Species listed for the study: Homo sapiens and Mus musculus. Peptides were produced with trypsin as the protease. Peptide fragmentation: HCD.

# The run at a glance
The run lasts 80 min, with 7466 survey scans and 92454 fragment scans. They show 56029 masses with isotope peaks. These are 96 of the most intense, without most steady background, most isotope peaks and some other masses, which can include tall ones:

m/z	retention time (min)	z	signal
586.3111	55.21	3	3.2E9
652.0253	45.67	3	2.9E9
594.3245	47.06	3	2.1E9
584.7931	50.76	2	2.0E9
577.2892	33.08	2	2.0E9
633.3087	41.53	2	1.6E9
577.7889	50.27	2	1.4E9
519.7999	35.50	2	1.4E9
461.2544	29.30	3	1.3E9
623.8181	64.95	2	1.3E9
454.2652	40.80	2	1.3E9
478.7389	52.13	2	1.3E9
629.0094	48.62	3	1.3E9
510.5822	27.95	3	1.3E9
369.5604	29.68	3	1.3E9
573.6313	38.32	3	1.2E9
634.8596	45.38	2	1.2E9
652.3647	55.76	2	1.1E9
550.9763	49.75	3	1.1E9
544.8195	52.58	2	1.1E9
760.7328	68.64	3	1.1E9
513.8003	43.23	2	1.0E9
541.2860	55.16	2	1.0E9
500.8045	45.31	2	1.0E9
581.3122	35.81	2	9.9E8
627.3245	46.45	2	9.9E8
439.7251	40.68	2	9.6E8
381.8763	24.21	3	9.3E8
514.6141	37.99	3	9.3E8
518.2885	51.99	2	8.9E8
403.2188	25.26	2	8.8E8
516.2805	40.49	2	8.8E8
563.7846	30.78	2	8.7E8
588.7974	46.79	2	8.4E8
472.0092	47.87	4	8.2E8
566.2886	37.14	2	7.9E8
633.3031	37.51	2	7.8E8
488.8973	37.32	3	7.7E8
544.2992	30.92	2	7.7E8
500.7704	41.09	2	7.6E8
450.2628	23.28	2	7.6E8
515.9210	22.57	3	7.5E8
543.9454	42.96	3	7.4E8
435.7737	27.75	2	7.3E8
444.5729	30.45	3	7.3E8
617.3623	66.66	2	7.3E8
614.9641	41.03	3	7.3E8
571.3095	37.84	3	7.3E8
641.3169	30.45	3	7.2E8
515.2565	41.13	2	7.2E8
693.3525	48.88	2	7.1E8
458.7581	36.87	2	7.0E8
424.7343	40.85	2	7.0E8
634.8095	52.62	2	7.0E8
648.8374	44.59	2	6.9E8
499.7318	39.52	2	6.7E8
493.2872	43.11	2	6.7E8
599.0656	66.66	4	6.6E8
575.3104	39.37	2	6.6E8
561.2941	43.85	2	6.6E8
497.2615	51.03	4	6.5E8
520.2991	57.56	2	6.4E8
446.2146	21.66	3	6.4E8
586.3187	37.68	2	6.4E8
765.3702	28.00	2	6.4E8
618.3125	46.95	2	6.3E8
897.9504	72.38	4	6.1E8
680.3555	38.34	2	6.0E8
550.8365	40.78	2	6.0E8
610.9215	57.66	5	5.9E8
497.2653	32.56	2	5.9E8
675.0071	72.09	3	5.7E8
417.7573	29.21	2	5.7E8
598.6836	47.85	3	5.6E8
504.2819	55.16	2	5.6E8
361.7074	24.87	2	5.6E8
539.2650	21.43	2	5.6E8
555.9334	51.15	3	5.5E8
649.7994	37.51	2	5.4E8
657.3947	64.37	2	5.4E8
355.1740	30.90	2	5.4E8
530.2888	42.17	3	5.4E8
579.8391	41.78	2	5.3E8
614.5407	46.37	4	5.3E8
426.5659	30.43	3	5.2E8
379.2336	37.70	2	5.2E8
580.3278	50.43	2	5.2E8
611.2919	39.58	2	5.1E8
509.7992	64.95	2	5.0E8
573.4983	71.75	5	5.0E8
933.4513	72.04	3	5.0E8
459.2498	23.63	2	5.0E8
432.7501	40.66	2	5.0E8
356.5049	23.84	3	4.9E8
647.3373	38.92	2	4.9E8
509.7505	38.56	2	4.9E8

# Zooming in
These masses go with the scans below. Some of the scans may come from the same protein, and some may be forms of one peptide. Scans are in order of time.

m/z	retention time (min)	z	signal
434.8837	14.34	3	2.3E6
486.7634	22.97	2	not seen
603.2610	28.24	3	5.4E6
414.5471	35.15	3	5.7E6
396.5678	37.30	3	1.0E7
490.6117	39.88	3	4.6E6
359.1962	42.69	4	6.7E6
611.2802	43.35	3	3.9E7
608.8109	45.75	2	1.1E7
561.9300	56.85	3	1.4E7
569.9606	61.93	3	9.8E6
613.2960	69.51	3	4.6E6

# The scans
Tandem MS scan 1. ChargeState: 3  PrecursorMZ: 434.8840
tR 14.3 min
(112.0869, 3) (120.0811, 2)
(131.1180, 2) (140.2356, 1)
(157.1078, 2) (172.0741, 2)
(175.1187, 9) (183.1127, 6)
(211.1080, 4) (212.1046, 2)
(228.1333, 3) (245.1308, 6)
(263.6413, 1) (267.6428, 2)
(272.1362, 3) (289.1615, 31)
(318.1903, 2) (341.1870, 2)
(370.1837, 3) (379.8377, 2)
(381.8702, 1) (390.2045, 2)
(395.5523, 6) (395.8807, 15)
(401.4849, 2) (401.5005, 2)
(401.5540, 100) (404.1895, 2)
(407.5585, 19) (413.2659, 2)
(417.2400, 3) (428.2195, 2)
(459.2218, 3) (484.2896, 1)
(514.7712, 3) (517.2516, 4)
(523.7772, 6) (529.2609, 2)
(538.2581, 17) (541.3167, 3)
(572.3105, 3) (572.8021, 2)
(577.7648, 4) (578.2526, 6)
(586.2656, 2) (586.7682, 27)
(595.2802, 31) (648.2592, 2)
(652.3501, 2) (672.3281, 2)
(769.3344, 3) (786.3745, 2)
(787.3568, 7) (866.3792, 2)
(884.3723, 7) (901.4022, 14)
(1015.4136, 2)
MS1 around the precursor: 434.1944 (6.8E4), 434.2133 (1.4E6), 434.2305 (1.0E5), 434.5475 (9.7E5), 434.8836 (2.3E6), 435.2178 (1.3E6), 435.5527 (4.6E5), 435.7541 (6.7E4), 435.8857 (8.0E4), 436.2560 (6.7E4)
ID: LNGTLREDDNR
Match confidence: 99%
From: Splicing factor 1 (Sf1, Q64213)
Peak annotations:
(112.0869, 3)(Imm-R-NH3) (120.0811, 2)(n/a)
(131.1180, 2)(n/a) (140.2356, 1)(n/a)
(157.1078, 2)(y1-H2O) (172.0741, 2)(n/a)
(175.1187, 9)(y1) (183.1127, 6)(n/a)
(211.1080, 4)(b2-NH3) (212.1046, 2)(n/a)
(228.1333, 3)(b2) (245.1308, 6)(n/a)
(263.6413, 1)(n/a) (267.6428, 2)(n/a)
(272.1362, 3)(y2-NH3) (289.1615, 31)(y2)
(318.1903, 2)(n/a) (341.1870, 2)(n/a)
(370.1837, 3)(n/a) (379.8377, 2)(n/a)
(381.8702, 1)(n/a) (390.2045, 2)(n/a)
(395.5523, 6)(n/a) (395.8807, 15)(n/a)
(401.4849, 2)(n/a) (401.5005, 2)(n/a)
(401.5540, 100)(n/a) (404.1895, 2)(y3)
(407.5585, 19)(n/a) (413.2659, 2)(n/a)
(417.2400, 3)(n/a) (428.2195, 2)(n/a)
(459.2218, 3)(y7++) (484.2896, 1)(n/a)
(514.7712, 3)(n/a) (517.2516, 4)(n/a)
(523.7772, 6)(n/a) (529.2609, 2)(y9-H2O++)
(538.2581, 17)(y9++) (541.3167, 3)(n/a)
(572.3105, 3)(n/a) (572.8021, 2)(n/a)
(577.7648, 4)(n/a) (578.2526, 6)(n/a)
(586.2656, 2)(n/a) (586.7682, 27)(y10-NH3++)
(595.2802, 31)(y10++) (648.2592, 2)(y5)
(652.3501, 2)(n/a) (672.3281, 2)(n/a)
(769.3344, 3)(n/a) (786.3745, 2)(n/a)
(787.3568, 7)(n/a) (866.3792, 2)(n/a)
(884.3723, 7)(n/a) (901.4022, 14)(n/a)
(1015.4136, 2)(n/a)

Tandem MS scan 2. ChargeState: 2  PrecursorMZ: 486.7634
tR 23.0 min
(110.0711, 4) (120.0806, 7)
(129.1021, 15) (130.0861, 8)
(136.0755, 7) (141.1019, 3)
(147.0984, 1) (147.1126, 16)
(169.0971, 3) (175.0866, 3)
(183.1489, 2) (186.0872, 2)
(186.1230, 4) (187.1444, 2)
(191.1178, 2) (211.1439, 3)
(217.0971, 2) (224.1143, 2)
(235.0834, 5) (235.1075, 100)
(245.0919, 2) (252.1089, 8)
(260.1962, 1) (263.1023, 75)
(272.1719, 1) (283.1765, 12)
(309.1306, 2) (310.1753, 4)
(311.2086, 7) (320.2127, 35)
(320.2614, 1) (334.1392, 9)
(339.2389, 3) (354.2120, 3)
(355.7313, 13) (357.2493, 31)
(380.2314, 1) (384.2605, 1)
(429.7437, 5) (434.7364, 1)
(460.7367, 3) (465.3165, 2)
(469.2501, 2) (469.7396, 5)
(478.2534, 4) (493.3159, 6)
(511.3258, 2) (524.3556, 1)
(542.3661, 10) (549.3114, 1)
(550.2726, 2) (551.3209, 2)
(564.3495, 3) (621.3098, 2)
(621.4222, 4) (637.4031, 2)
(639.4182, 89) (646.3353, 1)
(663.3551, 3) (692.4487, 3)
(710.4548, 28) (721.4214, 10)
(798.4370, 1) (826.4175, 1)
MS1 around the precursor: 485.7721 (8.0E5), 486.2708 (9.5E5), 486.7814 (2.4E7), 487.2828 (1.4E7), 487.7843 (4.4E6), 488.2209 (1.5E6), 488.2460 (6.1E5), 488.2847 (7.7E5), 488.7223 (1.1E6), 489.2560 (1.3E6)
ID: NHGIAGLYK
Match confidence: 90%
From: Mitochondrial glutamate carrier 1 (Slc25a22, Q9D6M3)
Peak annotations:
(110.0711, 4)(Imm-H) (120.0806, 7)(n/a)
(129.1021, 15)(y1-H2O) (130.0861, 8)(y1-NH3)
(136.0755, 7)(Imm-Y) (141.1019, 3)(n/a)
(147.0984, 1)(n/a) (147.1126, 16)(y1)
(169.0971, 3)(n/a) (175.0866, 3)(n/a)
(183.1489, 2)(n/a) (186.0872, 2)(n/a)
(186.1230, 4)(n/a) (187.1444, 2)(n/a)
(191.1178, 2)(n/a) (211.1439, 3)(n/a)
(217.0971, 2)(n/a) (224.1143, 2)(a2)
(235.0834, 5)(b2-NH3) (235.1075, 100)(n/a)
(245.0919, 2)(n/a) (252.1089, 8)(b2)
(260.1962, 1)(n/a) (263.1023, 75)(n/a)
(272.1719, 1)(n/a) (283.1765, 12)(n/a)
(309.1306, 2)(b3) (310.1753, 4)(y2)
(311.2086, 7)(n/a) (320.2127, 35)(n/a)
(320.2614, 1)(n/a) (334.1392, 9)(n/a)
(339.2389, 3)(n/a) (354.2120, 3)(n/a)
(355.7313, 13)(n/a) (357.2493, 31)(n/a)
(380.2314, 1)(n/a) (384.2605, 1)(n/a)
(429.7437, 5)(y8++) (434.7364, 1)(n/a)
(460.7367, 3)(n/a) (465.3165, 2)(n/a)
(469.2501, 2)(n/a) (469.7396, 5)(n/a)
(478.2534, 4)(p-NH3++) (493.3159, 6)(n/a)
(511.3258, 2)(n/a) (524.3556, 1)(n/a)
(542.3661, 10)(n/a) (549.3114, 1)(n/a)
(550.2726, 2)(b6) (551.3209, 2)(y5)
(564.3495, 3)(n/a) (621.3098, 2)(n/a)
(621.4222, 4)(n/a) (637.4031, 2)(n/a)
(639.4182, 89)(n/a) (646.3353, 1)(b7-NH3)
(663.3551, 3)(b7) (692.4487, 3)(n/a)
(710.4548, 28)(n/a) (721.4214, 10)(y7)
(798.4370, 1)(n/a) (826.4175, 1)(b8)
Another precursor seems to contribute: DFAPGKPLK (2+, m/z 486.78): y2 260.1962, b2 263.1023, b3 334.1392, y3 357.2493, y5 542.3661, y6 639.4182, y7 710.4548

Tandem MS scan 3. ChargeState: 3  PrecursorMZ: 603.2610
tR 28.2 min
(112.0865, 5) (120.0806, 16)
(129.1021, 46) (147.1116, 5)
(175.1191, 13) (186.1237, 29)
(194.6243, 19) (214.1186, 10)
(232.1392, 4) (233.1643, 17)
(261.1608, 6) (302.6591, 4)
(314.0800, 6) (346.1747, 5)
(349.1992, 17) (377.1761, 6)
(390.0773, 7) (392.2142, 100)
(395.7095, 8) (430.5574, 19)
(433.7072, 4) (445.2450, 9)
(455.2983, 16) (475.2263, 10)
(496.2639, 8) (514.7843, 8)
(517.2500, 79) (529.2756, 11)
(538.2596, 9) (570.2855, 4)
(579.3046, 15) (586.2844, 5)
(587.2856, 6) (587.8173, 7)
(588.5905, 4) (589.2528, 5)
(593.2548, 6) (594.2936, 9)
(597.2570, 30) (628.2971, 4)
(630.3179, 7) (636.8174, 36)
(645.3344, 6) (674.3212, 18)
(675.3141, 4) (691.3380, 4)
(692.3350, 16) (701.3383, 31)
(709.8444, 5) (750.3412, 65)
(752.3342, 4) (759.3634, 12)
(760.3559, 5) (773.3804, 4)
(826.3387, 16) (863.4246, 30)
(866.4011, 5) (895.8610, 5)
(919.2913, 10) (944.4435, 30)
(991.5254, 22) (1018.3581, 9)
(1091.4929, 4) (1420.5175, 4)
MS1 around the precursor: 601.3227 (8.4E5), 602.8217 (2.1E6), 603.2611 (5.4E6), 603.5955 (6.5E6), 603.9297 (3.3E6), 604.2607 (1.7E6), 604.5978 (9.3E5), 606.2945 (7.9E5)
ID: C(pyrocam)DMEDERVVSSERGR
Match confidence: 70%
From: Ras-related protein Rab-3A (Rab3a, P63011), if the peptide is right
Peak annotations:
(112.0865, 5)(Imm-R-NH3) (120.0806, 16)(n/a)
(129.1021, 46)(n/a) (147.1116, 5)(n/a)
(175.1191, 13)(y1) (186.1237, 29)(n/a)
(194.6243, 19)(y3++) (214.1186, 10)(n/a)
(232.1392, 4)(y2) (233.1643, 17)(n/a)
(261.1608, 6)(n/a) (302.6591, 4)(y5++)
(314.0800, 6)(n/a) (346.1747, 5)(y6++)
(349.1992, 17)(n/a) (377.1761, 6)(n/a)
(390.0773, 7)(b3) (392.2142, 100)(n/a)
(395.7095, 8)(y7++) (430.5574, 19)(n/a)
(433.7072, 4)(n/a) (445.2450, 9)(y8++)
(455.2983, 16)(n/a) (475.2263, 10)(n/a)
(496.2639, 8)(n/a) (514.7843, 8)(y9-NH3++)
(517.2500, 79)(y13+++) (529.2756, 11)(n/a)
(538.2596, 9)(n/a) (570.2855, 4)(n/a)
(579.3046, 15)(y10-NH3++) (586.2844, 5)(n/a)
(587.2856, 6)(y5-NH3) (587.8173, 7)(y10++)
(588.5905, 4)(n/a) (589.2528, 5)(n/a)
(593.2548, 6)(n/a) (594.2936, 9)(n/a)
(597.2570, 30)(p-H2O+++) (628.2971, 4)(n/a)
(630.3179, 7)(n/a) (636.8174, 36)(y11-NH3++)
(645.3344, 6)(y11++) (674.3212, 18)(y6-NH3)
(675.3141, 4)(n/a) (691.3380, 4)(y6)
(692.3350, 16)(n/a) (701.3383, 31)(y12-NH3++)
(709.8444, 5)(y12++) (750.3412, 65)(n/a)
(752.3342, 4)(n/a) (759.3634, 12)(n/a)
(760.3559, 5)(n/a) (773.3804, 4)(y7-NH3)
(826.3387, 16)(n/a) (863.4246, 30)(n/a)
(866.4011, 5)(n/a) (895.8610, 5)(n/a)
(919.2913, 10)(b7) (944.4435, 30)(n/a)
(991.5254, 22)(n/a) (1018.3581, 9)(b8)
(1091.4929, 4)(n/a) (1420.5175, 4)(b12)

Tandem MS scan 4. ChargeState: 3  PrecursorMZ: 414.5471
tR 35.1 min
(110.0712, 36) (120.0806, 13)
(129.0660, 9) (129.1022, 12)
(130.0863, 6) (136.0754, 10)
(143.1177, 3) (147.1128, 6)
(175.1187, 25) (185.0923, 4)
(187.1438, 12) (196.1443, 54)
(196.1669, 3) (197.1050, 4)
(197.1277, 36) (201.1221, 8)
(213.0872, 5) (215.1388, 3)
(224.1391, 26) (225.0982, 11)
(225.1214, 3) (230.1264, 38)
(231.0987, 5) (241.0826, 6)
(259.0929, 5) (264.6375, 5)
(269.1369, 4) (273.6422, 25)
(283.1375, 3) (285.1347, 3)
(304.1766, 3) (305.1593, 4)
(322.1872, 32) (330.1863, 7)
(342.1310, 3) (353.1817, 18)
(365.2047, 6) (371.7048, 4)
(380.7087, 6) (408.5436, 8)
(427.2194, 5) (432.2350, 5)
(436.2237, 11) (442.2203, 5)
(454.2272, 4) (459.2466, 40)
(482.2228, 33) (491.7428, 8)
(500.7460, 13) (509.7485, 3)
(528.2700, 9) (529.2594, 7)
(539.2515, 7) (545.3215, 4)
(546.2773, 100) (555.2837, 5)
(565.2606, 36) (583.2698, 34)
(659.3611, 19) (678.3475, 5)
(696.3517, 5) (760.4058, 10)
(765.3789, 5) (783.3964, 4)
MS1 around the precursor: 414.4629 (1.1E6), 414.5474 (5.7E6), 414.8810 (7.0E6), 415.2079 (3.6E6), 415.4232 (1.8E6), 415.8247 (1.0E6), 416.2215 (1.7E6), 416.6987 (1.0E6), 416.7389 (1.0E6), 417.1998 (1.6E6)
ID: LAHC(cam)TLELER
Match confidence: 50%
Also possible: LAHC(cam)TELLER (prob. 20%)
The order of two neighbouring residues is in doubt.
Peak annotations under the best match:
(110.0712, 36)(Imm-H) (120.0806, 13)(n/a)
(129.0660, 9)(n/a) (129.1022, 12)(n/a)
(130.0863, 6)(n/a) (136.0754, 10)(n/a)
(143.1177, 3)(n/a) (147.1128, 6)(n/a)
(175.1187, 25)(y1) (185.0923, 4)(n/a)
(187.1438, 12)(internal TL-CO) (196.1443, 54)(n/a)
(196.1669, 3)(n/a) (197.1050, 4)(n/a)
(197.1277, 36)(internal TL-H2O) (201.1221, 8)(n/a)
(213.0872, 5)(n/a) (215.1388, 3)(internal TL)
(224.1391, 26)(n/a) (225.0982, 11)(n/a)
(225.1214, 3)(n/a) (230.1264, 38)(n/a)
(231.0987, 5)(n/a) (241.0826, 6)(n/a)
(259.0929, 5)(n/a) (264.6375, 5)(y4-H2O++)
(269.1369, 4)(n/a) (273.6422, 25)(n/a)
(283.1375, 3)(n/a) (285.1347, 3)(n/a)
(304.1766, 3)(b3-H2O) (305.1593, 4)(n/a)
(322.1872, 32)(b3) (330.1863, 7)(y5++)
(342.1310, 3)(n/a) (353.1817, 18)(n/a)
(365.2047, 6)(n/a) (371.7048, 4)(y6-H2O++)
(380.7087, 6)(y6++) (408.5436, 8)(p-H2O+++)
(427.2194, 5)(n/a) (432.2350, 5)(n/a)
(436.2237, 11)(n/a) (442.2203, 5)(n/a)
(454.2272, 4)(n/a) (459.2466, 40)(n/a)
(482.2228, 33)(b4) (491.7428, 8)(n/a)
(500.7460, 13)(n/a) (509.7485, 3)(n/a)
(528.2700, 9)(y4-H2O) (529.2594, 7)(y8++)
(539.2515, 7)(n/a) (545.3215, 4)(n/a)
(546.2773, 100)(y4) (555.2837, 5)(n/a)
(565.2606, 36)(b5-H2O) (583.2698, 34)(b5)
(659.3611, 19)(y5) (678.3475, 5)(b6-H2O)
(696.3517, 5)(b6) (760.4058, 10)(y6)
(765.3789, 5)(n/a) (783.3964, 4)(n/a)

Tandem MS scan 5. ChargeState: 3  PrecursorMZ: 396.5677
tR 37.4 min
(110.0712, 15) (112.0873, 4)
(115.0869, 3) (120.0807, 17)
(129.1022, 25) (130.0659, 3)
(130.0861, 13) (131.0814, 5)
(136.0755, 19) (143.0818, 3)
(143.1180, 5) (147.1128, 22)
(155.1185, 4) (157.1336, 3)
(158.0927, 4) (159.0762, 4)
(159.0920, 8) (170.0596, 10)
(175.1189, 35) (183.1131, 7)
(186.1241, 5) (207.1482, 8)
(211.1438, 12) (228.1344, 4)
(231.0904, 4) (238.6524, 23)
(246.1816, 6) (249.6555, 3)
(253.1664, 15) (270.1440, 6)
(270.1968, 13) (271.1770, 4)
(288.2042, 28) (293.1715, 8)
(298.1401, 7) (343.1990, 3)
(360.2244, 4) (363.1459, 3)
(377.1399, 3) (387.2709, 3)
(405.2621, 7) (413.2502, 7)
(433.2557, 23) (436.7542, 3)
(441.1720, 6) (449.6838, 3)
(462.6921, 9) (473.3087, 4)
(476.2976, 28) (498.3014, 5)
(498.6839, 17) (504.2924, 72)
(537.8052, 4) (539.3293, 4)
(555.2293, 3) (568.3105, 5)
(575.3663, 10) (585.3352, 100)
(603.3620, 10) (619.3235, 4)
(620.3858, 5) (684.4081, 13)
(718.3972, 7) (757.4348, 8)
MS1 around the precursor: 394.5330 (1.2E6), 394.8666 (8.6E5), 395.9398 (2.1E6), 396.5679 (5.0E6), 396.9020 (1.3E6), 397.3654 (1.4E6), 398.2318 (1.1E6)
ID: LRYAVDT(-h2o)VLR
Match confidence: 85%
Also possible: LRYAVD(-h2o)TVLR (prob. 5%)
The peaks do not settle the modification site.
From: Brevican core protein (Bcan, Q61361)
Peak annotations under the best match:
(110.0712, 15)(n/a) (112.0873, 4)(Imm-R-NH3)
(115.0869, 3)(n/a) (120.0807, 17)(n/a)
(129.1022, 25)(n/a) (130.0659, 3)(n/a)
(130.0861, 13)(n/a) (131.0814, 5)(n/a)
(136.0755, 19)(Imm-Y) (143.0818, 3)(n/a)
(143.1180, 5)(n/a) (147.1128, 22)(n/a)
(155.1185, 4)(internal T(-h2o)V-CO) (157.1336, 3)(n/a)
(158.0927, 4)(y1-NH3) (159.0762, 4)(n/a)
(159.0920, 8)(n/a) (170.0596, 10)(n/a)
(175.1189, 35)(y1) (183.1131, 7)(internal T(-h2o)V)
(186.1241, 5)(n/a) (207.1482, 8)(n/a)
(211.1438, 12)(n/a) (228.1344, 4)(n/a)
(231.0904, 4)(n/a) (238.6524, 23)(n/a)
(246.1816, 6)(n/a) (249.6555, 3)(n/a)
(253.1664, 15)(b2-NH3) (270.1440, 6)(n/a)
(270.1968, 13)(n/a) (271.1770, 4)(y2-NH3)
(288.2042, 28)(y2) (293.1715, 8)(y5++)
(298.1401, 7)(internal VDT(-h2o)) (343.1990, 3)(n/a)
(360.2244, 4)(n/a) (363.1459, 3)(n/a)
(377.1399, 3)(n/a) (387.2709, 3)(y3)
(405.2621, 7)(a3) (413.2502, 7)(n/a)
(433.2557, 23)(b3) (436.7542, 3)(n/a)
(441.1720, 6)(n/a) (449.6838, 3)(n/a)
(462.6921, 9)(n/a) (473.3087, 4)(n/a)
(476.2976, 28)(a4) (498.3014, 5)(n/a)
(498.6839, 17)(n/a) (504.2924, 72)(b4)
(537.8052, 4)(y9++) (539.3293, 4)(n/a)
(555.2293, 3)(n/a) (568.3105, 5)(y5-NH3)
(575.3663, 10)(a5) (585.3352, 100)(y5)
(603.3620, 10)(b5) (619.3235, 4)(n/a)
(620.3858, 5)(n/a) (684.4081, 13)(y6)
(718.3972, 7)(n/a) (757.4348, 8)(n/a)

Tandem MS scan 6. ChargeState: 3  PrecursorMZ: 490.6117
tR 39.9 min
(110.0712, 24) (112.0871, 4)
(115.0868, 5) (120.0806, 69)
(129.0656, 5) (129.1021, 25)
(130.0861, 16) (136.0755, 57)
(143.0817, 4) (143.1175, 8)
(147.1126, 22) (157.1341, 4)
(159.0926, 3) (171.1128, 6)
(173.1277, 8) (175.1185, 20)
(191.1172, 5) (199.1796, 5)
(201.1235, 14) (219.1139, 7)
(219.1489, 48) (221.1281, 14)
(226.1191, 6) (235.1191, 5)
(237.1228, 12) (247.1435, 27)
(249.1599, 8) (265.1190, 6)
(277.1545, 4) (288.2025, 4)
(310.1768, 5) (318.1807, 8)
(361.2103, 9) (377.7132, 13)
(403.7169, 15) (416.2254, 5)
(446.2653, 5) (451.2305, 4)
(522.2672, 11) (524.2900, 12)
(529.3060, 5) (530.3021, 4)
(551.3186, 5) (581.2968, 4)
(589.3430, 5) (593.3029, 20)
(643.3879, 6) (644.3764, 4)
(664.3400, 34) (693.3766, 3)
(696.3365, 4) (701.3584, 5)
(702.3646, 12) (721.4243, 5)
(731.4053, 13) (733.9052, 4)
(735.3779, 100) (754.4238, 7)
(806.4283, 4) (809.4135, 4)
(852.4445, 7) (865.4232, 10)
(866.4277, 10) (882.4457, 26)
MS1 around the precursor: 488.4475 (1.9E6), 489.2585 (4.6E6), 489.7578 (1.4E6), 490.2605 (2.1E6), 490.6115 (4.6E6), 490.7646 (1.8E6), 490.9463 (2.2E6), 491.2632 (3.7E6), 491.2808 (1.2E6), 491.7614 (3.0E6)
Compared with scan 2, this peptide measures about 497.30 Da heavier. Recurring here: that scan's y1, y2, y5 and y7. Moved by the same mass: scan 2's b3 to 806.4283 (b7 here).
ID: DLLRNHGIAGLYK
Match confidence: 99%
From: Mitochondrial glutamate carrier 1 (Slc25a22, Q9D6M3)
Peak annotations:
(110.0712, 24)(Imm-H) (112.0871, 4)(Imm-R-NH3)
(115.0868, 5)(n/a) (120.0806, 69)(n/a)
(129.0656, 5)(n/a) (129.1021, 25)(y1-H2O)
(130.0861, 16)(y1-NH3) (136.0755, 57)(Imm-Y)
(143.0817, 4)(n/a) (143.1175, 8)(n/a)
(147.1126, 22)(y1) (157.1341, 4)(n/a)
(159.0926, 3)(n/a) (171.1128, 6)(n/a)
(173.1277, 8)(n/a) (175.1185, 20)(n/a)
(191.1172, 5)(n/a) (199.1796, 5)(n/a)
(201.1235, 14)(a2) (219.1139, 7)(n/a)
(219.1489, 48)(n/a) (221.1281, 14)(n/a)
(226.1191, 6)(n/a) (235.1191, 5)(n/a)
(237.1228, 12)(n/a) (247.1435, 27)(n/a)
(249.1599, 8)(n/a) (265.1190, 6)(n/a)
(277.1545, 4)(n/a) (288.2025, 4)(n/a)
(310.1768, 5)(y2) (318.1807, 8)(n/a)
(361.2103, 9)(n/a) (377.7132, 13)(n/a)
(403.7169, 15)(b7++) (416.2254, 5)(n/a)
(446.2653, 5)(n/a) (451.2305, 4)(n/a)
(522.2672, 11)(n/a) (524.2900, 12)(b10++)
(529.3060, 5)(n/a) (530.3021, 4)(n/a)
(551.3186, 5)(y5) (581.2968, 4)(n/a)
(589.3430, 5)(n/a) (593.3029, 20)(n/a)
(643.3879, 6)(n/a) (644.3764, 4)(n/a)
(664.3400, 34)(n/a) (693.3766, 3)(n/a)
(696.3365, 4)(n/a) (701.3584, 5)(n/a)
(702.3646, 12)(n/a) (721.4243, 5)(y7)
(731.4053, 13)(n/a) (733.9052, 4)(n/a)
(735.3779, 100)(n/a) (754.4238, 7)(n/a)
(806.4283, 4)(b7) (809.4135, 4)(n/a)
(852.4445, 7)(n/a) (865.4232, 10)(n/a)
(866.4277, 10)(n/a) (882.4457, 26)(n/a)

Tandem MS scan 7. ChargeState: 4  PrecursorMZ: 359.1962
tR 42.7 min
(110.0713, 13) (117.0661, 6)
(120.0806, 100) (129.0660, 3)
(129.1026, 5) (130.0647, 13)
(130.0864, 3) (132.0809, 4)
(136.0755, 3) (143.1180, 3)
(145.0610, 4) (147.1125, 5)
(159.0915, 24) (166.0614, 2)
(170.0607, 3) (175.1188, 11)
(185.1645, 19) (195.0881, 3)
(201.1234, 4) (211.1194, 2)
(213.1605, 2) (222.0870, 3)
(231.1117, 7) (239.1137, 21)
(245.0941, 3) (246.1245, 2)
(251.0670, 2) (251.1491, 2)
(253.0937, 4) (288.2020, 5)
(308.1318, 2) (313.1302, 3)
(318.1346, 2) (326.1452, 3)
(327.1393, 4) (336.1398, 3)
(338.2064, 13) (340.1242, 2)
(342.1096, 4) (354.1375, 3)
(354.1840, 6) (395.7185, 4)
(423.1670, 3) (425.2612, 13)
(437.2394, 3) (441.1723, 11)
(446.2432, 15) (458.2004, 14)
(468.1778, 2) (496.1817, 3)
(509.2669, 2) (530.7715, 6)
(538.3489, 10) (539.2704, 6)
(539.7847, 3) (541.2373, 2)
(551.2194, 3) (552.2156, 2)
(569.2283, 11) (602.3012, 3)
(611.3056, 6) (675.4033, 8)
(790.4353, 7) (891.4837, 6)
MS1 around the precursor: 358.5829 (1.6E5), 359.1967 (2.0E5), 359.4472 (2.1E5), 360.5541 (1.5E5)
ID: VIGSWTDHLHLR
Match confidence: 99%
From: Metabotropic glutamate receptor 4 (Grm4, Q68EF4)
Peak annotations:
(110.0713, 13)(Imm-H) (117.0661, 6)(n/a)
(120.0806, 100)(n/a) (129.0660, 3)(n/a)
(129.1026, 5)(n/a) (130.0647, 13)(n/a)
(130.0864, 3)(n/a) (132.0809, 4)(n/a)
(136.0755, 3)(n/a) (143.1180, 3)(n/a)
(145.0610, 4)(n/a) (147.1125, 5)(n/a)
(159.0915, 24)(Imm-W) (166.0614, 2)(n/a)
(170.0607, 3)(n/a) (175.1188, 11)(y1)
(185.1645, 19)(a2) (195.0881, 3)(n/a)
(201.1234, 4)(n/a) (211.1194, 2)(n/a)
(213.1605, 2)(b2) (222.0870, 3)(n/a)
(231.1117, 7)(n/a) (239.1137, 21)(n/a)
(245.0941, 3)(n/a) (246.1245, 2)(n/a)
(251.0670, 2)(n/a) (251.1491, 2)(n/a)
(253.0937, 4)(n/a) (288.2020, 5)(y2)
(308.1318, 2)(n/a) (313.1302, 3)(n/a)
(318.1346, 2)(n/a) (326.1452, 3)(n/a)
(327.1393, 4)(n/a) (336.1398, 3)(n/a)
(338.2064, 13)(y5++) (340.1242, 2)(n/a)
(342.1096, 4)(n/a) (354.1375, 3)(internal TDH)
(354.1840, 6)(n/a) (395.7185, 4)(y6++)
(423.1670, 3)(n/a) (425.2612, 13)(y3)
(437.2394, 3)(y7-H2O++) (441.1723, 11)(n/a)
(446.2432, 15)(y7++) (458.2004, 14)(n/a)
(468.1778, 2)(n/a) (496.1817, 3)(n/a)
(509.2669, 2)(n/a) (530.7715, 6)(y8-NH3++)
(538.3489, 10)(y4) (539.2704, 6)(n/a)
(539.7847, 3)(n/a) (541.2373, 2)(n/a)
(551.2194, 3)(n/a) (552.2156, 2)(n/a)
(569.2283, 11)(n/a) (602.3012, 3)(y10-H2O++)
(611.3056, 6)(y10++) (675.4033, 8)(y5)
(790.4353, 7)(y6) (891.4837, 6)(y7)

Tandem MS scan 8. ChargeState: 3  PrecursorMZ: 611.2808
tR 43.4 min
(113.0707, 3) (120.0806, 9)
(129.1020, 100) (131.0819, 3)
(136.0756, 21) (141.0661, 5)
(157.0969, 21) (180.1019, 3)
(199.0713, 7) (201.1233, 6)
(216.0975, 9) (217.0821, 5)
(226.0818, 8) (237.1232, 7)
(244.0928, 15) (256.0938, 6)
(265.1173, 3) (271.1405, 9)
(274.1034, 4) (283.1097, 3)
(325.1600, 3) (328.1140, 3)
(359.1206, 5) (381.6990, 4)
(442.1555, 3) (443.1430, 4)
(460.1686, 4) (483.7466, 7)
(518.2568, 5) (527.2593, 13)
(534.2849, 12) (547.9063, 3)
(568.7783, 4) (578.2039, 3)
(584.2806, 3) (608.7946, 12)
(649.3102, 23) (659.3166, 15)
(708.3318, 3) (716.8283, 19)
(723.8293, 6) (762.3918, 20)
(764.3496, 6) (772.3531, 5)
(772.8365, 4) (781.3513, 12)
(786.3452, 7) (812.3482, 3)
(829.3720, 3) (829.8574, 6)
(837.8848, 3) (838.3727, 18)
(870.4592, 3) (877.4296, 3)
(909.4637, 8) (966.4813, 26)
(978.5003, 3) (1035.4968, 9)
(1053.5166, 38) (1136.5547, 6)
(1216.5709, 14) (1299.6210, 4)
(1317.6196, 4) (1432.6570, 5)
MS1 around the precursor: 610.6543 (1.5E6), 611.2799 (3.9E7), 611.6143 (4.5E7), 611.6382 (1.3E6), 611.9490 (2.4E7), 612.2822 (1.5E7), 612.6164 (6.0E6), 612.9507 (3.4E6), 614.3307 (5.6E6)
ID: GVNEDTYSGFLDC(cam)ARK
Match confidence: 99%
From: Mitochondrial glutamate carrier 1 (Slc25a22, Q9D6M3)
Peak annotations:
(113.0707, 3)(n/a) (120.0806, 9)(Imm-F)
(129.1020, 100)(a2) (131.0819, 3)(n/a)
(136.0756, 21)(Imm-Y) (141.0661, 5)(n/a)
(157.0969, 21)(b2) (180.1019, 3)(n/a)
(199.0713, 7)(internal DT-H2O) (201.1233, 6)(n/a)
(216.0975, 9)(internal NE-CO) (217.0821, 5)(internal DT)
(226.0818, 8)(internal NE-H2O) (237.1232, 7)(internal TY-CO)
(244.0928, 15)(internal NE) (256.0938, 6)(n/a)
(265.1173, 3)(internal TY) (271.1405, 9)(b3)
(274.1034, 4)(n/a) (283.1097, 3)(n/a)
(325.1600, 3)(y5++) (328.1140, 3)(n/a)
(359.1206, 5)(internal NED) (381.6990, 4)(y6++)
(442.1555, 3)(n/a) (443.1430, 4)(n/a)
(460.1686, 4)(internal NEDT) (483.7466, 7)(y8++)
(518.2568, 5)(y9-H2O++) (527.2593, 13)(y9++)
(534.2849, 12)(y4) (547.9063, 3)(n/a)
(568.7783, 4)(n/a) (578.2039, 3)(n/a)
(584.2806, 3)(n/a) (608.7946, 12)(y10++)
(649.3102, 23)(y5) (659.3166, 15)(y11++)
(708.3318, 3)(n/a) (716.8283, 19)(y12++)
(723.8293, 6)(n/a) (762.3918, 20)(y6)
(764.3496, 6)(n/a) (772.3531, 5)(y13-H2O++)
(772.8365, 4)(y13-NH3++) (781.3513, 12)(y13++)
(786.3452, 7)(n/a) (812.3482, 3)(n/a)
(829.3720, 3)(y14-H2O++) (829.8574, 6)(y14-NH3++)
(837.8848, 3)(n/a) (838.3727, 18)(y14++)
(870.4592, 3)(n/a) (877.4296, 3)(n/a)
(909.4637, 8)(y7) (966.4813, 26)(y8)
(978.5003, 3)(n/a) (1035.4968, 9)(y9-H2O)
(1053.5166, 38)(y9) (1136.5547, 6)(n/a)
(1216.5709, 14)(y10) (1299.6210, 4)(y11-H2O)
(1317.6196, 4)(y11) (1432.6570, 5)(y12)

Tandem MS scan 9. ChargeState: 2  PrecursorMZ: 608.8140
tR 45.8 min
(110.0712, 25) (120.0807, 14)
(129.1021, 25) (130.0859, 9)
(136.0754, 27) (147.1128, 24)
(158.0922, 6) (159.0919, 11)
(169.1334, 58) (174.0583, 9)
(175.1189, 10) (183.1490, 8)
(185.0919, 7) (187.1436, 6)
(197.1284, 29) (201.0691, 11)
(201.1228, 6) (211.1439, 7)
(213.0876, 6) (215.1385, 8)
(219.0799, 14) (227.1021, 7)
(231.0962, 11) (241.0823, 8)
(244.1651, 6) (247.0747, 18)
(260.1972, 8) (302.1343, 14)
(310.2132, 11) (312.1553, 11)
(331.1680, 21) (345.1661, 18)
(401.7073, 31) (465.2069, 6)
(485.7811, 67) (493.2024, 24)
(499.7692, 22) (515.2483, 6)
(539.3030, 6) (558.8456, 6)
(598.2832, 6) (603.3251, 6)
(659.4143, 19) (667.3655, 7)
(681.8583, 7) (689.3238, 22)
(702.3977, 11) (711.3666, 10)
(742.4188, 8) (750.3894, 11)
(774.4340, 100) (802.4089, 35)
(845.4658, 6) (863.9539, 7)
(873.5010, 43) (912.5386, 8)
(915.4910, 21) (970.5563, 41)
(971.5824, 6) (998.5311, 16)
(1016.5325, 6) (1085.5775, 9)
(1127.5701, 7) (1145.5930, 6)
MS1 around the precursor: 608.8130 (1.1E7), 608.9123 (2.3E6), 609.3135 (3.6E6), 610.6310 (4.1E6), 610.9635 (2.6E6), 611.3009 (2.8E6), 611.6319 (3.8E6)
ID: MDPVDGTQLLK
Match confidence: 99%
From: Metabotropic glutamate receptor 4 (Grm4, Q68EF4)
Peak annotations:
(110.0712, 25)(n/a) (120.0807, 14)(n/a)
(129.1021, 25)(y1-H2O) (130.0859, 9)(y1-NH3)
(136.0754, 27)(n/a) (147.1128, 24)(y1)
(158.0922, 6)(n/a) (159.0919, 11)(n/a)
(169.1334, 58)(n/a) (174.0583, 9)(n/a)
(175.1189, 10)(n/a) (183.1490, 8)(n/a)
(185.0919, 7)(n/a) (187.1436, 6)(n/a)
(197.1284, 29)(n/a) (201.0691, 11)(n/a)
(201.1228, 6)(n/a) (211.1439, 7)(n/a)
(213.0876, 6)(n/a) (215.1385, 8)(n/a)
(219.0799, 14)(a2) (227.1021, 7)(n/a)
(231.0962, 11)(n/a) (241.0823, 8)(n/a)
(244.1651, 6)(n/a) (247.0747, 18)(b2)
(260.1972, 8)(y2) (302.1343, 14)(n/a)
(310.2132, 11)(n/a) (312.1553, 11)(internal DPV)
(331.1680, 21)(n/a) (345.1661, 18)(n/a)
(401.7073, 31)(n/a) (465.2069, 6)(n/a)
(485.7811, 67)(y9++) (493.2024, 24)(n/a)
(499.7692, 22)(n/a) (515.2483, 6)(n/a)
(539.3030, 6)(n/a) (558.8456, 6)(n/a)
(598.2832, 6)(internal PVDGTQ) (603.3251, 6)(n/a)
(659.4143, 19)(y6) (667.3655, 7)(n/a)
(681.8583, 7)(n/a) (689.3238, 22)(n/a)
(702.3977, 11)(n/a) (711.3666, 10)(n/a)
(742.4188, 8)(n/a) (750.3894, 11)(n/a)
(774.4340, 100)(y7) (802.4089, 35)(n/a)
(845.4658, 6)(n/a) (863.9539, 7)(n/a)
(873.5010, 43)(y8) (912.5386, 8)(n/a)
(915.4910, 21)(n/a) (970.5563, 41)(y9)
(971.5824, 6)(n/a) (998.5311, 16)(n/a)
(1016.5325, 6)(n/a) (1085.5775, 9)(y10)
(1127.5701, 7)(n/a) (1145.5930, 6)(n/a)

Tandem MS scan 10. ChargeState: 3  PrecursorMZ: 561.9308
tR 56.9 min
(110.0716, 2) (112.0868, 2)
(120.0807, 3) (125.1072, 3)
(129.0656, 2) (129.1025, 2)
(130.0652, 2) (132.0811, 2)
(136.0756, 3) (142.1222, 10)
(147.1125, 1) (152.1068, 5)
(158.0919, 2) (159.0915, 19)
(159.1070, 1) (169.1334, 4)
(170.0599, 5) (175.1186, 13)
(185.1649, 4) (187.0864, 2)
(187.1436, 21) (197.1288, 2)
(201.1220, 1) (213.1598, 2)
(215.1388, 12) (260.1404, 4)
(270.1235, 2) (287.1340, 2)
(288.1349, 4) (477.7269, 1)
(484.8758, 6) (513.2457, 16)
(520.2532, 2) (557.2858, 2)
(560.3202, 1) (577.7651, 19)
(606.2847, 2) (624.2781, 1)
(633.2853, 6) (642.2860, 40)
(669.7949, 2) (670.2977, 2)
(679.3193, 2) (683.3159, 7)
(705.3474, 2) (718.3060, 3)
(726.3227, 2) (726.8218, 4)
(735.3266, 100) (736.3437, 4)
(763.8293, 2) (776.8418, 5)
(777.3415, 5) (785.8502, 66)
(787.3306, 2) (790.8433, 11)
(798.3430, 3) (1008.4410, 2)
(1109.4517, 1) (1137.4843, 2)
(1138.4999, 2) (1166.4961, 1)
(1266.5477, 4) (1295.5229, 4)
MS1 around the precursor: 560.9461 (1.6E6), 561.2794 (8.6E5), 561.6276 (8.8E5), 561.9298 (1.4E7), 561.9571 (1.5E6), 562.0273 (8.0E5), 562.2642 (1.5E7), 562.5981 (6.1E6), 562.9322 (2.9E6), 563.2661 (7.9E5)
ID: LTWEEARDYCLER
Match confidence: 99%
From: Brevican core protein (Bcan, Q61361)
Peak annotations:
(110.0716, 2)(n/a) (112.0868, 2)(Imm-R-NH3)
(120.0807, 3)(n/a) (125.1072, 3)(n/a)
(129.0656, 2)(n/a) (129.1025, 2)(n/a)
(130.0652, 2)(n/a) (132.0811, 2)(n/a)
(136.0756, 3)(Imm-Y) (142.1222, 10)(n/a)
(147.1125, 1)(n/a) (152.1068, 5)(n/a)
(158.0919, 2)(y1-NH3) (159.0915, 19)(Imm-W)
(159.1070, 1)(n/a) (169.1334, 4)(n/a)
(170.0599, 5)(n/a) (175.1186, 13)(y1)
(185.1649, 4)(n/a) (187.0864, 2)(n/a)
(187.1436, 21)(a2) (197.1288, 2)(b2-H2O)
(201.1220, 1)(n/a) (213.1598, 2)(n/a)
(215.1388, 12)(b2) (260.1404, 4)(internal TW-CO)
(270.1235, 2)(internal TW-H2O) (287.1340, 2)(y2-NH3)
(288.1349, 4)(internal TW) (477.7269, 1)(y7++)
(484.8758, 6)(n/a) (513.2457, 16)(y8++)
(520.2532, 2)(y4) (557.2858, 2)(n/a)
(560.3202, 1)(n/a) (577.7651, 19)(y9++)
(606.2847, 2)(n/a) (624.2781, 1)(n/a)
(633.2853, 6)(y10-H2O++) (642.2860, 40)(y10++)
(669.7949, 2)(n/a) (670.2977, 2)(n/a)
(679.3193, 2)(n/a) (683.3159, 7)(y5)
(705.3474, 2)(n/a) (718.3060, 3)(n/a)
(726.3227, 2)(y11-H2O++) (726.8218, 4)(n/a)
(735.3266, 100)(y11++) (736.3437, 4)(n/a)
(763.8293, 2)(n/a) (776.8418, 5)(y12-H2O++)
(777.3415, 5)(y12-NH3++) (785.8502, 66)(y12++)
(787.3306, 2)(n/a) (790.8433, 11)(n/a)
(798.3430, 3)(y6) (1008.4410, 2)(n/a)
(1109.4517, 1)(n/a) (1137.4843, 2)(n/a)
(1138.4999, 2)(n/a) (1166.4961, 1)(n/a)
(1266.5477, 4)(y10-NH3) (1295.5229, 4)(n/a)

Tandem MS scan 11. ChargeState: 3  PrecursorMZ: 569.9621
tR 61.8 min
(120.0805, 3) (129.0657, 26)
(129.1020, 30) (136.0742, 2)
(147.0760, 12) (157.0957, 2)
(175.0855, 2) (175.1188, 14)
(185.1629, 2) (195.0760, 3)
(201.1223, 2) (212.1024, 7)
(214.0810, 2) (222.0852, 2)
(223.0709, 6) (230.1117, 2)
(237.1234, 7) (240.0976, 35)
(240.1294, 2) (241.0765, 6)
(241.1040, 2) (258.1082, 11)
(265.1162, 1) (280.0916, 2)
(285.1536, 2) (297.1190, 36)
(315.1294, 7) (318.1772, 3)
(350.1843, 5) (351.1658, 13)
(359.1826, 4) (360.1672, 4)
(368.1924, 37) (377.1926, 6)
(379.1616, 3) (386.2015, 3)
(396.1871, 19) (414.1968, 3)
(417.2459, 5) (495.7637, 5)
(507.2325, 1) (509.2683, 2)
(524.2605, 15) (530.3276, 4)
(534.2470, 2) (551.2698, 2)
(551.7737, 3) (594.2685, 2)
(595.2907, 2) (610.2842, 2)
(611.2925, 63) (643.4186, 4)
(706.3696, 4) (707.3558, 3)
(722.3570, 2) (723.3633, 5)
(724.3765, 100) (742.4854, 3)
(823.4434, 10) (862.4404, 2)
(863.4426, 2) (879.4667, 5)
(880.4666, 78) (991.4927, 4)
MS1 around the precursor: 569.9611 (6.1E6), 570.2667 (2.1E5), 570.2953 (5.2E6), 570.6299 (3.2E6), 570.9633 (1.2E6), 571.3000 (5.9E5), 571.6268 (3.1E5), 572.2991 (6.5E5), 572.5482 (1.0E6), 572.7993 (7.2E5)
ID: TYSWDNAQVLLVGNK
Match confidence: 60%
Also possible: TYSWDNAQVILVGNK (prob. 25%)
These differ only by I and L, which have the same mass.
From: Ras-related protein Rab-3A (Rab3a, P63011) (or a close relative)
Peak annotations under the best match:
(120.0805, 3)(n/a) (129.0657, 26)(n/a)
(129.1020, 30)(y1-H2O) (136.0742, 2)(Imm-Y)
(147.0760, 12)(n/a) (157.0957, 2)(n/a)
(175.0855, 2)(n/a) (175.1188, 14)(n/a)
(185.1629, 2)(n/a) (195.0760, 3)(n/a)
(201.1223, 2)(n/a) (212.1024, 7)(n/a)
(214.0810, 2)(n/a) (222.0852, 2)(n/a)
(223.0709, 6)(n/a) (230.1117, 2)(n/a)
(237.1234, 7)(a2) (240.0976, 35)(n/a)
(240.1294, 2)(n/a) (241.0765, 6)(n/a)
(241.1040, 2)(n/a) (258.1082, 11)(n/a)
(265.1162, 1)(b2) (280.0916, 2)(n/a)
(285.1536, 2)(n/a) (297.1190, 36)(n/a)
(315.1294, 7)(n/a) (318.1772, 3)(y3)
(350.1843, 5)(n/a) (351.1658, 13)(n/a)
(359.1826, 4)(n/a) (360.1672, 4)(n/a)
(368.1924, 37)(n/a) (377.1926, 6)(n/a)
(379.1616, 3)(n/a) (386.2015, 3)(n/a)
(396.1871, 19)(n/a) (414.1968, 3)(n/a)
(417.2459, 5)(y4) (495.7637, 5)(n/a)
(507.2325, 1)(n/a) (509.2683, 2)(n/a)
(524.2605, 15)(n/a) (530.3276, 4)(y5)
(534.2470, 2)(n/a) (551.2698, 2)(n/a)
(551.7737, 3)(n/a) (594.2685, 2)(n/a)
(595.2907, 2)(n/a) (610.2842, 2)(n/a)
(611.2925, 63)(n/a) (643.4186, 4)(y6)
(706.3696, 4)(n/a) (707.3558, 3)(n/a)
(722.3570, 2)(n/a) (723.3633, 5)(n/a)
(724.3765, 100)(n/a) (742.4854, 3)(y7)
(823.4434, 10)(n/a) (862.4404, 2)(n/a)
(863.4426, 2)(n/a) (879.4667, 5)(n/a)
(880.4666, 78)(n/a) (991.4927, 4)(n/a)

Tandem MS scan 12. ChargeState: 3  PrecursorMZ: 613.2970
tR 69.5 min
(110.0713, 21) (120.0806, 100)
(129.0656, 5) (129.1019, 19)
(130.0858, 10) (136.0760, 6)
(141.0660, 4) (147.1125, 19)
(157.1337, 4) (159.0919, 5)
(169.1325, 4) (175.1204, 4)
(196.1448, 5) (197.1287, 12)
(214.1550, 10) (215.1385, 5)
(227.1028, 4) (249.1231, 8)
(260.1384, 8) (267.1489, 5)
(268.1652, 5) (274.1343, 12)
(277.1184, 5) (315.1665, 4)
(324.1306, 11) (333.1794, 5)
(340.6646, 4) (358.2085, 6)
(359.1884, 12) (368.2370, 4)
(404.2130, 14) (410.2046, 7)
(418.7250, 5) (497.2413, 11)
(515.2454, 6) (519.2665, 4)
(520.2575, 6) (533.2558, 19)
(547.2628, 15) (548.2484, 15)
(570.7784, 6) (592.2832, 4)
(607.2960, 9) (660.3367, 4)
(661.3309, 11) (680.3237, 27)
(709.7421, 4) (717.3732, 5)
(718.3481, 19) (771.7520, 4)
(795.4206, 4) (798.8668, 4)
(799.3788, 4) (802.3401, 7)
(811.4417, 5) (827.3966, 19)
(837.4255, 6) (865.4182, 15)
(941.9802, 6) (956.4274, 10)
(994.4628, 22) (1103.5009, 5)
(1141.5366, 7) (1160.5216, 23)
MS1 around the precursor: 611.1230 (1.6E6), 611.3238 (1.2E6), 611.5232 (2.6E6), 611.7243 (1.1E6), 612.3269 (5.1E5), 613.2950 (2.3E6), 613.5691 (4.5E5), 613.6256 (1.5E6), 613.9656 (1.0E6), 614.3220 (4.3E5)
ID: QLADHLGFEFFEAS(fo)AK
Match confidence: 90%
From: Ras-related protein Rab-3A (Rab3a, P63011)
Peak annotations:
(110.0713, 21)(Imm-H) (120.0806, 100)(Imm-F)
(129.0656, 5)(n/a) (129.1019, 19)(y1-H2O)
(130.0858, 10)(y1-NH3) (136.0760, 6)(n/a)
(141.0660, 4)(n/a) (147.1125, 19)(y1)
(157.1337, 4)(n/a) (159.0919, 5)(n/a)
(169.1325, 4)(n/a) (175.1204, 4)(n/a)
(196.1448, 5)(n/a) (197.1287, 12)(n/a)
(214.1550, 10)(a2) (215.1385, 5)(n/a)
(227.1028, 4)(n/a) (249.1231, 8)(internal FE-CO)
(260.1384, 8)(n/a) (267.1489, 5)(n/a)
(268.1652, 5)(n/a) (274.1343, 12)(b5-H2O++)
(277.1184, 5)(internal FE) (315.1665, 4)(y3-H2O)
(324.1306, 11)(internal ADH) (333.1794, 5)(y3)
(340.6646, 4)(y6++) (358.2085, 6)(n/a)
(359.1884, 12)(b7-H2O++) (368.2370, 4)(n/a)
(404.2130, 14)(y4) (410.2046, 7)(b4-H2O)
(418.7250, 5)(n/a) (497.2413, 11)(b9-H2O++)
(515.2454, 6)(y5-H2O) (519.2665, 4)(n/a)
(520.2575, 6)(n/a) (533.2558, 19)(y5)
(547.2628, 15)(b5-H2O) (548.2484, 15)(b5-NH3)
(570.7784, 6)(b10-H2O++) (592.2832, 4)(n/a)
(607.2960, 9)(p-H2O+++) (660.3367, 4)(n/a)
(661.3309, 11)(b6-NH3) (680.3237, 27)(y6)
(709.7421, 4)(n/a) (717.3732, 5)(b7-H2O)
(718.3481, 19)(b7-NH3) (771.7520, 4)(n/a)
(795.4206, 4)(n/a) (798.8668, 4)(y14++)
(799.3788, 4)(n/a) (802.3401, 7)(n/a)
(811.4417, 5)(n/a) (827.3966, 19)(y7)
(837.4255, 6)(n/a) (865.4182, 15)(b8-NH3)
(941.9802, 6)(n/a) (956.4274, 10)(y8)
(994.4628, 22)(b9-NH3) (1103.5009, 5)(y9)
(1141.5366, 7)(b10-NH3) (1160.5216, 23)(y10)

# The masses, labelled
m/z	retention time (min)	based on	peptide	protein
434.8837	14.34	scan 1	LNGTLREDDNR	Sf1
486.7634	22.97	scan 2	NHGIAGLYK	Slc25a22
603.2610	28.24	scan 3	C(pyrocam)DMEDERVVSSERGR (uncertain)	Rab3a, if the peptide is right
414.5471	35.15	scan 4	LAHC(cam)TLELER (uncertain)	-
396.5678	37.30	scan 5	LRYAVDT(-h2o)VLR (site uncertain)	Bcan
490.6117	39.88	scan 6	DLLRNHGIAGLYK	Slc25a22
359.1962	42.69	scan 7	VIGSWTDHLHLR	Grm4
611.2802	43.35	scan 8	GVNEDTYSGFLDC(cam)ARK	Slc25a22
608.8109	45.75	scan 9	MDPVDGTQLLK	Grm4
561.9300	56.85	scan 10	LTWEEARDYCLER	Bcan
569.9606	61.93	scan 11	TYSWDNAQVLLVGNK (I or L uncertain)	Rab3a (or a close relative)
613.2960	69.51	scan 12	QLADHLGFEFFEAS(fo)AK	Rab3a

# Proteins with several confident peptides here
- Scans 2, 6 and 8: 3 peptides of Mitochondrial glutamate carrier 1 (Slc25a22, Q9D6M3). These scans cover residues 176-188 and 259-274 of its 323 residues.
- Scans 5 and 10: 2 peptides of Brevican core protein (Bcan, Q61361). These scans cover residues 267-279 and 808-817 of its 883 residues.
- Scans 7 and 9: 2 peptides of Metabotropic glutamate receptor 4 (Grm4, Q68EF4). These scans cover residues 438-448 and 491-502 of its 912 residues.
- Scans 11 and 12: 2 peptides of Ras-related protein Rab-3A (Rab3a, P63011). These scans cover residues 122-136 and 152-167 of its 220 residues. 1 of the peptides could also come from a close relative. Scan 3 may belong here too.